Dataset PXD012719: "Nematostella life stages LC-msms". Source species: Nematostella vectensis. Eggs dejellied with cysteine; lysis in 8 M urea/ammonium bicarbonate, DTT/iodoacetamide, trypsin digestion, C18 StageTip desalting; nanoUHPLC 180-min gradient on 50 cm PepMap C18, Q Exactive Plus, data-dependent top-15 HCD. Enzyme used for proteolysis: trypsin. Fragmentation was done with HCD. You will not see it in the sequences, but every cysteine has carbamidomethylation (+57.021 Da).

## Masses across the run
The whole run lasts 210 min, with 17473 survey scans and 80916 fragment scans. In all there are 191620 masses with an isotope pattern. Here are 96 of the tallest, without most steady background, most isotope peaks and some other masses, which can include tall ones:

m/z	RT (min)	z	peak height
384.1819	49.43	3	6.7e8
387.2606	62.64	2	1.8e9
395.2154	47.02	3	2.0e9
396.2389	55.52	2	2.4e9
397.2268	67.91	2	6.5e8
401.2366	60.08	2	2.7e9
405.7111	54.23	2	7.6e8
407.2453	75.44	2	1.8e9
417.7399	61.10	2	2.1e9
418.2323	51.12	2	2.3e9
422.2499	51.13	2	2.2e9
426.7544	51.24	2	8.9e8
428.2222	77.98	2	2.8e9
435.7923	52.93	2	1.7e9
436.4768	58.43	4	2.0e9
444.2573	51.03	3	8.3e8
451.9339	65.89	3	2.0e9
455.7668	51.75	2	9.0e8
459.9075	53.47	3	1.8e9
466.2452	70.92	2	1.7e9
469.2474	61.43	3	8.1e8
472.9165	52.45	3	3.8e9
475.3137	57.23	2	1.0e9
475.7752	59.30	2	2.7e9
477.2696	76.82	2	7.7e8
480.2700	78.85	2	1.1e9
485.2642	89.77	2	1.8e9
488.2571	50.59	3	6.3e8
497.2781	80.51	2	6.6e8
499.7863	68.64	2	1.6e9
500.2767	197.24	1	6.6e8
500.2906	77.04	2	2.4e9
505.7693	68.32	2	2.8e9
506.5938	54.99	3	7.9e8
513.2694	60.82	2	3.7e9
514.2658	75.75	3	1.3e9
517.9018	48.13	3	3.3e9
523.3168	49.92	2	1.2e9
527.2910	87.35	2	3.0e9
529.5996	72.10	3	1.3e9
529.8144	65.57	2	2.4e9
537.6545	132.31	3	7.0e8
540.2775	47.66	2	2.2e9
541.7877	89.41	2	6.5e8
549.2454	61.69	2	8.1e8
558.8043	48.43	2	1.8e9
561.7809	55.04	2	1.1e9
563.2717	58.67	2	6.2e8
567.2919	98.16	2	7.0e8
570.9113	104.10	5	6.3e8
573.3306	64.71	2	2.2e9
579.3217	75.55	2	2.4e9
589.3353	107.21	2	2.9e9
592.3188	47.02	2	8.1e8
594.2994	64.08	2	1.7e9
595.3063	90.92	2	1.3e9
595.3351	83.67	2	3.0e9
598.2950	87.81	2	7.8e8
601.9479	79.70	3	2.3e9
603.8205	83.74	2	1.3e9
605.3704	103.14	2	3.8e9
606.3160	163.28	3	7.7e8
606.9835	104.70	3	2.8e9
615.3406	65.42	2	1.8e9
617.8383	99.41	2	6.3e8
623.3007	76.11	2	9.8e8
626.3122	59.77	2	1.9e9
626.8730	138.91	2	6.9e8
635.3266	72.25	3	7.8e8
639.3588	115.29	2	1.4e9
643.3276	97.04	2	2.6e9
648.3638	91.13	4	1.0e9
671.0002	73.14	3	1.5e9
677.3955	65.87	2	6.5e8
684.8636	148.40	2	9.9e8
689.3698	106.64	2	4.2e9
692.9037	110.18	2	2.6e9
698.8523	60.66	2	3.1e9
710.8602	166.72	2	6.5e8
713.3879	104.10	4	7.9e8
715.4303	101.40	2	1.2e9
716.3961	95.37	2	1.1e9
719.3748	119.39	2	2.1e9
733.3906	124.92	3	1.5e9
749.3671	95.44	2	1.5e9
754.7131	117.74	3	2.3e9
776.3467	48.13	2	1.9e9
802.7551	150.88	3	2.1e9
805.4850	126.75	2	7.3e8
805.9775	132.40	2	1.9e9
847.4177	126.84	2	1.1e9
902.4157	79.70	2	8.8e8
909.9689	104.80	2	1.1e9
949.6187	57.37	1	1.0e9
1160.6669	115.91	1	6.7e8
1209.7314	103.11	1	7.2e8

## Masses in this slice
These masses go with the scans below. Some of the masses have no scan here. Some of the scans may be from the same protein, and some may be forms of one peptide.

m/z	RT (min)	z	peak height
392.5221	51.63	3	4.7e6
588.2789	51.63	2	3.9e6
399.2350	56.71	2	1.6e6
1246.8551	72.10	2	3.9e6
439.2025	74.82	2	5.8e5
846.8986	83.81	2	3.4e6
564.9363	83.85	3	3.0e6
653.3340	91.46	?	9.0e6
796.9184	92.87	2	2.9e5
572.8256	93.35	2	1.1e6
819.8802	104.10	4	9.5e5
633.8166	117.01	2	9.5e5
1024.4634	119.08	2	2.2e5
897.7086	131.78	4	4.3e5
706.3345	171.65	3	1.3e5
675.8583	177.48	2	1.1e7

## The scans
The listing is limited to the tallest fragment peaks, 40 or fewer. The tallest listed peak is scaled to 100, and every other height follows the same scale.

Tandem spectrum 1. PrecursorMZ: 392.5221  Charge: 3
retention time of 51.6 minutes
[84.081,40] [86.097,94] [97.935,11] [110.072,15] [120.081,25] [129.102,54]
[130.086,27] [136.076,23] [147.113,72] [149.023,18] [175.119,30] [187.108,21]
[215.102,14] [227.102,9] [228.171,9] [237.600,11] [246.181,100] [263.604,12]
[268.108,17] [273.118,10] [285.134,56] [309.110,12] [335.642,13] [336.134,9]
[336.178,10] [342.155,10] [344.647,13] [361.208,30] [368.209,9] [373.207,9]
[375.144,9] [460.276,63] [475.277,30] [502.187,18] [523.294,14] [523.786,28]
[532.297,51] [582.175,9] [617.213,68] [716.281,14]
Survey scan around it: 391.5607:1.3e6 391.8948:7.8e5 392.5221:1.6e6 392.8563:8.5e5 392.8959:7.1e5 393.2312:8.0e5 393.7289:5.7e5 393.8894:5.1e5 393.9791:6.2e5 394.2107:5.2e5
Labelled peaks: 147.11: y(1) +K, 246.18: y(2) +V, 361.21: y(3) +D, 460.28: y(4) +V, 285.13: b(2) +FH, 342.16: b(3) +G, 502.19: b(4) +C, 617.21: b(5) +D, 309.11: b(5)^2, 716.28: b(6) +V, 129.10: y(1)-H2O, 130.09: y(1)-NH3, 228.17: y(2)-H2O, 187.11: internal-DV-CO, 215.10: internal-DV, 84.08: Imm-K-NH3, 110.07: Imm-H, 120.08: Imm-F
Peptide: FHGCDVVDVK
P(correct): 0.99

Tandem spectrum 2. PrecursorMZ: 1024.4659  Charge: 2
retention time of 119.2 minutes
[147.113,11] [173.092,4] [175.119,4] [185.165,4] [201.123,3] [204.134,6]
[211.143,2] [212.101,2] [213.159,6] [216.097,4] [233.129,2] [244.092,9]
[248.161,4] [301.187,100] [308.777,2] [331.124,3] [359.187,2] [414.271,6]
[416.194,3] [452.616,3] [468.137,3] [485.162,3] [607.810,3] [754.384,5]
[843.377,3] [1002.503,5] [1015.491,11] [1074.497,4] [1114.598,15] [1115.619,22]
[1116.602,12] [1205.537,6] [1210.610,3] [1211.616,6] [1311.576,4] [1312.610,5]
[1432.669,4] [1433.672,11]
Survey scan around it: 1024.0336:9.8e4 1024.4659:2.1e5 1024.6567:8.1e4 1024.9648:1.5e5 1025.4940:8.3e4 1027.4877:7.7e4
Labelled peaks: 147.11: y(1) +K, 204.13: y(2) +G, 301.19: y(3) +P, 414.27: y(4) +I, 1074.50: y(9), 1205.54: y(10) +M, 1432.67: y(12) +NL, 244.09: b(2) +NE, 843.38: b(8), 485.16: b(5)-H2O, 216.10: a(2), 331.12: a(3), 201.12: internal-SL, 211.14: internal-IP
Peptide: NEDGSLNLMNWECAIPGK
P(correct): 0.90

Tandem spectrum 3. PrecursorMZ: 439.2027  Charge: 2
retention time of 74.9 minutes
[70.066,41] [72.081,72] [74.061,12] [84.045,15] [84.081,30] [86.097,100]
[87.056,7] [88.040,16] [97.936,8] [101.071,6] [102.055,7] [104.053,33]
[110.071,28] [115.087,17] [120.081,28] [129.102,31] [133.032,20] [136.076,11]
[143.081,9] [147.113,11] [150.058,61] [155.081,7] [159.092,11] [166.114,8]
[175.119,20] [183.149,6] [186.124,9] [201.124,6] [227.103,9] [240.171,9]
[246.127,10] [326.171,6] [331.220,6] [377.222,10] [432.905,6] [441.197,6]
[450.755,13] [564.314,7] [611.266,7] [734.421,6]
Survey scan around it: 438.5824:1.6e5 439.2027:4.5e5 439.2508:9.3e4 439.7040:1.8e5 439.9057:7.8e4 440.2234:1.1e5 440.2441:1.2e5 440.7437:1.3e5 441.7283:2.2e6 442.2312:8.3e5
Labelled peaks: 150.06: y(1) +M, 611.27: b(6)-H2O, 74.06: a(1), 326.17: internal-PEV, 441.20: internal-PEVD, 70.07: Imm-P, 72.08: Imm-V, 84.05: Imm-E-H2O, 88.04: Imm-D, 102.06: Imm-E, 104.05: Imm-M
Peptide: TPEVDSVM
P(correct): 0.60

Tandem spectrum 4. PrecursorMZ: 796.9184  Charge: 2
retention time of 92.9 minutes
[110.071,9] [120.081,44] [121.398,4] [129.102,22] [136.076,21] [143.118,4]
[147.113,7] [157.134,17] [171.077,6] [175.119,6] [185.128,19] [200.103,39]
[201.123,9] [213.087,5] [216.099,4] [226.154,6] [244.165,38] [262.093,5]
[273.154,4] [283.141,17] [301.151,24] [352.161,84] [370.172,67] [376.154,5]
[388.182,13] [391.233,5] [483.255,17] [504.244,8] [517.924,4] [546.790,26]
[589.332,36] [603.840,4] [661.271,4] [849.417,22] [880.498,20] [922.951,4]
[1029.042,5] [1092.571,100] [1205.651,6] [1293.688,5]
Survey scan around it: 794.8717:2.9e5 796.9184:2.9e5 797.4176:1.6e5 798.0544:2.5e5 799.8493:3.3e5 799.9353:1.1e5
Labelled peaks: 147.11: y(1) +K, 244.17: y(2) +P, 391.23: y(3) +F, 589.33: y(5) +PT, 880.50: y(7) +YK, 1092.57: y(9) +PD, 546.79: y(9)^2, 1205.65: y(10) +L, 200.10: b(2) +[Carbamyl]-GV, 301.15: b(3) +T, 388.18: b(4) +S, 129.10: y(1)-H2O, 226.15: y(2)-H2O, 283.14: b(3)-H2O, 370.17: b(4)-H2O, 483.26: b(5)-H2O, 273.15: a(3), 201.12: internal-VT, 213.09: internal-PD, 504.24: internal-PDYK, 120.08: Imm-F, 136.08: Imm-Y
Peptide: [Carbamyl]-GVTSLPDYKPTFPK
P(correct): 0.85

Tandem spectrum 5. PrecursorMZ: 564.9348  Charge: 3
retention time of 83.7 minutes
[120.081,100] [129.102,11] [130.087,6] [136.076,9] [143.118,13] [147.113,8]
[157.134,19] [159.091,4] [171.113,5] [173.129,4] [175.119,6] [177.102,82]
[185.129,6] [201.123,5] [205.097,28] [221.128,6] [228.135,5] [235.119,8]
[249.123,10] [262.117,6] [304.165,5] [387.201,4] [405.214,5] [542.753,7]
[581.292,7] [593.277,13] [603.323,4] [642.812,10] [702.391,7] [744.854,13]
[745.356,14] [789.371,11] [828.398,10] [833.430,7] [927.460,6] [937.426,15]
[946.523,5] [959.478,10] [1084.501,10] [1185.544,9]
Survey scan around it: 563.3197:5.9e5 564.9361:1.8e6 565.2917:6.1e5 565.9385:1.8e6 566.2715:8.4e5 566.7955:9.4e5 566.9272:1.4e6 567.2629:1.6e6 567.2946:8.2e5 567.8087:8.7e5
Labelled peaks: 147.11: y(1) +K, 937.43: y(8), 1084.50: y(9) +F, 542.75: y(9)^2, 1185.54: y(10) +T, 593.28: y(10)^2, 642.81: y(11)^2 +V, 744.85: y(13)^2 +GF, 205.10: b(2) +GF, 262.12: b(3) +G, 129.10: y(1)-H2O, 130.09: y(1)-NH3, 177.10: a(2), 173.13: internal-VT-CO, 201.12: internal-VT, 221.13: internal-TF-CO, 249.12: internal-TF, 304.17: internal-GFV, 405.21: internal-GFVT, 120.08: Imm-F, 745.36: y(13)^2 iso1
Peptide: GFGFVTFGSKEEMEK
P(correct): 0.99

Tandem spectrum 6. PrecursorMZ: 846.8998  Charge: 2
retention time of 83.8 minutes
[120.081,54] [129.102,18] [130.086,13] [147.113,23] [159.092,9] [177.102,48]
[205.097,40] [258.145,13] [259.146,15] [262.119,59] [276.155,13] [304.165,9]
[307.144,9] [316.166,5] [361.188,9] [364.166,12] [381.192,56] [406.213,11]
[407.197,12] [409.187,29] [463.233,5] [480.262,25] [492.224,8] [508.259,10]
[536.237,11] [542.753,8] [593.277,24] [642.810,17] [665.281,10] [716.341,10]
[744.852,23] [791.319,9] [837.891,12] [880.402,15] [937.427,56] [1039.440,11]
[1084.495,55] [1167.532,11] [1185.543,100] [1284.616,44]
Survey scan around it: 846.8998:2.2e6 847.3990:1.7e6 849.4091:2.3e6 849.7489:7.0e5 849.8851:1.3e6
Same neutral mass as scan 5, at another charge and at about the same time. Shared peaks include that scan's y(1), y(8), y(9), y(9)^2, y(10), y(10)^2, y(11)^2 and y(13)^2.
Labelled peaks: 147.11: y(1) +K, 276.16: y(2) +E, 407.20: y(3) +M, 536.24: y(4) +E, 665.28: y(5) +E, 880.40: y(7) +SK, 937.43: y(8) +G, 1084.50: y(9) +F, 542.75: y(9)^2, 1185.54: y(10) +T, 593.28: y(10)^2, 1284.62: y(11) +V, 642.81: y(11)^2, 716.34: y(12)^2 +F, 744.85: y(13)^2 +G, 205.10: b(2) +GF, 262.12: b(3) +G, 409.19: b(4) +F, 508.26: b(5) +V, 129.10: y(1)-H2O, 130.09: y(1)-NH3, 258.15: y(2)-H2O, 1167.53: y(10)-H2O, 177.10: a(2), 381.19: a(4), 480.26: a(5), 837.89: precursor-H2O^2, 304.17: internal-GFV, 120.08: Imm-F
Peptide: GFGFVTFGSKEEMEK
P(correct): 0.99

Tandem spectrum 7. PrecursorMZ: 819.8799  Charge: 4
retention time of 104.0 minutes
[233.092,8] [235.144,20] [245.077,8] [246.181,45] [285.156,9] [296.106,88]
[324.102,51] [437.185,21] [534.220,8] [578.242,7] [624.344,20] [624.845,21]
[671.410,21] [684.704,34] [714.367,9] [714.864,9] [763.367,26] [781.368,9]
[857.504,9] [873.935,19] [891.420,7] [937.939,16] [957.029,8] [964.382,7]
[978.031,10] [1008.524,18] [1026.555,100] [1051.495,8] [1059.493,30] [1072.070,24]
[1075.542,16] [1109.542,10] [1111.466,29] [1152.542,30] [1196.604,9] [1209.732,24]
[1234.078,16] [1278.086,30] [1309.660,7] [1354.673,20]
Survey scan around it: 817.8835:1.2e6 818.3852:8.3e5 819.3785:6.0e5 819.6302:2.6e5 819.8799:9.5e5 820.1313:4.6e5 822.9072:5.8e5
Labelled peaks: 246.18: y(2) +VK, 891.42: y(8), 781.37: y(13)^2, 1059.49: y(18)^2, 1152.54: y(20)^2 +SV, 1234.08: y(21)^2 +Y, 324.10: b(2) +CY, 437.19: b(3) +I, 296.11: a(2), 285.16: internal-IGN
Peptide: CYIGNLSYSVDEQALEEKFHGCDVVDVK via the M+2 peak
P(correct): 0.55
Alternatives: CYIGN[Deamidated]LSYSVDEQALEEKFHGCDVVDVK via the M+1 peak - 0.35

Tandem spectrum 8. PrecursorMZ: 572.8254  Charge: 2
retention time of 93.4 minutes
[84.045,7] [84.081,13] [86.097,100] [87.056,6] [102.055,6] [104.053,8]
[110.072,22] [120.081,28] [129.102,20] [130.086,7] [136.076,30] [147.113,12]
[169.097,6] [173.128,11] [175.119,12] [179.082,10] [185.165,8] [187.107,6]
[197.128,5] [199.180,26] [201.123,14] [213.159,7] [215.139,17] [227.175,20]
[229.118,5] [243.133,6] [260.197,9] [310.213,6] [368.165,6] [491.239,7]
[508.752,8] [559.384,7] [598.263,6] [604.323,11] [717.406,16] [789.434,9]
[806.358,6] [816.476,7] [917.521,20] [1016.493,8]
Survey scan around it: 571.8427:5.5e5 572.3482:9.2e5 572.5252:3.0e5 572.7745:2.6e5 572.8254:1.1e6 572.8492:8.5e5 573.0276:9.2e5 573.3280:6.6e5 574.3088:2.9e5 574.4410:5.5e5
Labelled peaks: 147.11: y(1) +K, 260.20: y(2) +L, 789.43: y(7), 243.13: b(2) +EI, 129.10: y(1)-H2O, 130.09: y(1)-NH3, 102.06: a(1), 215.14: a(2), 84.05: Imm-E-H2O, 84.08: Imm-K-NH3, 86.10: Imm-L/I
Peptide: EILSDVVELK
P(correct): 0.90
Apparently also in the isolation window: ILTVIIQGMR/2 at m/z 572.35, with 175.12: y(1), 227.18: b(2), 491.24: y(4), 604.32: y(5), 717.41: y(6), 816.48: y(7), 917.52: y(8)

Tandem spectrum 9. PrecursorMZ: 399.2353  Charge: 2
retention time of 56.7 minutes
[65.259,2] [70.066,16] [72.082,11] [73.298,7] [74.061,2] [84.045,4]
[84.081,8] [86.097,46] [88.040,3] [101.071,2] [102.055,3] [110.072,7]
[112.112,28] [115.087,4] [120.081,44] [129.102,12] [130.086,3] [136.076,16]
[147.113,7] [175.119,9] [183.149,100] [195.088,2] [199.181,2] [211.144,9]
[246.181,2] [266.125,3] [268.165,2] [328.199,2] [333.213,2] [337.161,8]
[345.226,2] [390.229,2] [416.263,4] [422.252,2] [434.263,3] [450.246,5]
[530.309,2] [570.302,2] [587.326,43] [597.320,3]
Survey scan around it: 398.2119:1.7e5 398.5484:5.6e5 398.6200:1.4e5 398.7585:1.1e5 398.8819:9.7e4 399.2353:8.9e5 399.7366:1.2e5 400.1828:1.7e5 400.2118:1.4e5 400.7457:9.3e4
Labelled peaks: 175.12: y(1) +R, 345.23: y(3) +AV, 530.31: y(5) +AN, 587.33: y(6) +G, 211.14: b(2) +LP, 268.17: b(3) +G, 328.20: y(3)-NH3, 570.30: y(6)-NH3, 183.15: a(2), 390.23: precursor-H2O^2, 70.07: Imm-P, 72.08: Imm-V, 86.10: Imm-L/I
Peptide: LPGANAVR
P(correct): 0.50
Alternatives: PLGIQNR - 0.30

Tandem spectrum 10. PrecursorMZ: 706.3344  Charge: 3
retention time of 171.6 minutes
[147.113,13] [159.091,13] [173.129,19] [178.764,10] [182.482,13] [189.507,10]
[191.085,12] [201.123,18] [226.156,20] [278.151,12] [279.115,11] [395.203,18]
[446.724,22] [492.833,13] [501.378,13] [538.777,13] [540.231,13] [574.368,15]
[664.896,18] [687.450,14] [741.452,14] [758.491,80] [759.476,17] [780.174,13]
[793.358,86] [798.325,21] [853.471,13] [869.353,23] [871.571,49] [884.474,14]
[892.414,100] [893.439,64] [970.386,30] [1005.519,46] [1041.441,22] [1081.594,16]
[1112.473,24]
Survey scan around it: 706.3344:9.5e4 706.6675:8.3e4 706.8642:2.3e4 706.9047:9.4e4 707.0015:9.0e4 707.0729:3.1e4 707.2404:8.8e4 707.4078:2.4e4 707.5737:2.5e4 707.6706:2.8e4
Labelled peaks: 147.11: y(1) +K, 278.15: y(2) +M, 540.23: y(4) +MM, 798.33: y(6) +EE, 869.35: y(7) +A, 970.39: y(8) +T, 1041.44: y(9) +A, 1112.47: y(10) +A, 395.20: b(3) +[Carbamyl]-IHT, 793.36: b(6) +PWD, 892.41: b(7) +V, 446.72: b(7)^2, 1005.52: b(8) +L, 538.78: b(9)^2 +A, 159.09: Imm-W
Peptide: [Carbamyl]-IHTPWDVLAATAEEMMMK
P(correct): 0.85

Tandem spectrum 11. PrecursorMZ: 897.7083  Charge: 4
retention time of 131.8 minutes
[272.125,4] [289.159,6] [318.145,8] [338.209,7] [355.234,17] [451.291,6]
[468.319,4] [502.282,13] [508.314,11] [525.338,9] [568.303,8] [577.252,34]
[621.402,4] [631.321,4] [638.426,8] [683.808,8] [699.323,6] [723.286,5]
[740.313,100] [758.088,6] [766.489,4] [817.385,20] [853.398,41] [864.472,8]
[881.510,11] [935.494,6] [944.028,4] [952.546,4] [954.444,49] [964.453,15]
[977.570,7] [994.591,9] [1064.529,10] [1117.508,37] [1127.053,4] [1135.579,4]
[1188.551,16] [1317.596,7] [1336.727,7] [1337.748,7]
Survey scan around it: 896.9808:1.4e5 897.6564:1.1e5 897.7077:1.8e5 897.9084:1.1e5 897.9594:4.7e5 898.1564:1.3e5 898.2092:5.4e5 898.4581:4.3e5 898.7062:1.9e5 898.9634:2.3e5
Labelled peaks: 289.16: y(2) +NR, 577.25: y(4) +CQ, 740.31: y(5) +Y, 853.40: y(6) +I, 954.44: y(7) +T, 1117.51: y(8) +Y, 1188.55: y(9) +A, 1317.60: y(10) +E, 964.45: y(16)^2, 355.23: b(3) +QIL, 468.32: b(4) +L, 525.34: b(5) +G, 638.43: b(6) +I, 766.49: b(7) +Q, 881.51: b(8) +D, 994.59: b(9) +L, 1336.73: b(12) +LND, 723.29: y(5)-NH3, 338.21: b(3)-NH3, 451.29: b(4)-NH3, 508.31: b(5)-NH3, 621.40: b(6)-NH3, 864.47: b(8)-NH3, 977.57: b(9)-NH3, 944.03: b(17)-NH3^2, 272.13: internal-AEA
Peptide: QILLGIQDLLNDPNIKDPAQAEAYTIYCQNR
P(correct): 0.99

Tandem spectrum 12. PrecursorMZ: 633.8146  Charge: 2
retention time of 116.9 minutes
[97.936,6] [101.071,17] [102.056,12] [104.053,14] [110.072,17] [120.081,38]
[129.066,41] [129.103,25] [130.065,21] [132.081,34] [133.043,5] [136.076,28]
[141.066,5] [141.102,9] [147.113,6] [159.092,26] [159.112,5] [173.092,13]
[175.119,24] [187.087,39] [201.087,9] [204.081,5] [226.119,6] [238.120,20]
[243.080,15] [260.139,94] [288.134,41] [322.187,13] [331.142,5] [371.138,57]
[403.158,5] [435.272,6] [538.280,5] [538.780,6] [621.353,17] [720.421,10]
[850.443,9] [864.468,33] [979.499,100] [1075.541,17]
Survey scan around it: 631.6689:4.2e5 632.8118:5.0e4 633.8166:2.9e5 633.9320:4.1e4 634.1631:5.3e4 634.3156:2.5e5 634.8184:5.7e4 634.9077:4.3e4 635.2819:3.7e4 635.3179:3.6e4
Labelled peaks: 175.12: y(1) +R, 322.19: y(2) +F, 435.27: y(3) +I, 621.35: y(4) +W, 720.42: y(5) +V, 864.47: y(7) +GS, 979.50: y(8) +D, 288.13: b(2) +TW, 403.16: b(3) +D, 260.14: a(2), 120.08: Imm-F, 159.09: Imm-W
Peptide: TWDGSVWIFR
P(correct): 0.99

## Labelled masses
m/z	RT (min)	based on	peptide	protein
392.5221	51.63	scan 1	FHGCDVVDVK	RRM domain-containing protein (A7T2U1)
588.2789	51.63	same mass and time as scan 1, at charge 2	FHGCDVVDVK	RRM domain-containing protein (A7T2U1)
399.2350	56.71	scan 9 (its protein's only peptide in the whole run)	LPGANAVR (uncertain)	Solute carrier organic anion transporter family member (A7S2I0), if the peptide is right (rests on one peptide)
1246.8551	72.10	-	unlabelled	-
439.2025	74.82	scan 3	TPEVDSVM (uncertain)	Protein kinase domain-containing protein (A7RXS1), if the peptide is right
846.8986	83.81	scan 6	GFGFVTFGSKEEMEK	RRM domain-containing protein (A7T2U1)
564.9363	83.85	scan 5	GFGFVTFGSKEEMEK	RRM domain-containing protein (A7T2U1)
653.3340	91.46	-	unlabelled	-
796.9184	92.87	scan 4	[Carbamyl]-GVTSLPDYKPTFPK	Protein kinase domain-containing protein (A7RXS1)
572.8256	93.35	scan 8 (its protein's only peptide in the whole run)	EILSDVVELK	Uncharacterized protein (A7RWQ1) (rests on one peptide)
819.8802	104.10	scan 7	CYIGNLSYSVDEQALEEKFHGCDVVDVK via the M+2 peak (uncertain)	RRM domain-containing protein (A7T2U1)
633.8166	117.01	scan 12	TWDGSVWIFR	Uncharacterized protein (A7SW82)
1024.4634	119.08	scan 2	NEDGSLNLMNWECAIPGK	UBC core domain-containing protein (A7RJU1)
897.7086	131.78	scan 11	QILLGIQDLLNDPNIKDPAQAEAYTIYCQNR	UBC core domain-containing protein (A7RJU1)
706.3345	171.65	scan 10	[Carbamyl]-IHTPWDVLAATAEEMMMK	Anoctamin (A7RKU9)
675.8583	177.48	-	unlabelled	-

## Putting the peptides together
- Scans 1, 5, 6 and 7: 3 peptides of RRM domain-containing protein (NEMVEDRAFT_v1g143489, A7T2U1). These scans cover residues 7-34 and 46-60 of its 89 residues.
- Scans 2 and 11: 2 peptides of UBC core domain-containing protein (NEMVEDRAFT_v1g159579, A7RJU1). These scans cover residues 31-48 and 111-141 of its 158 residues.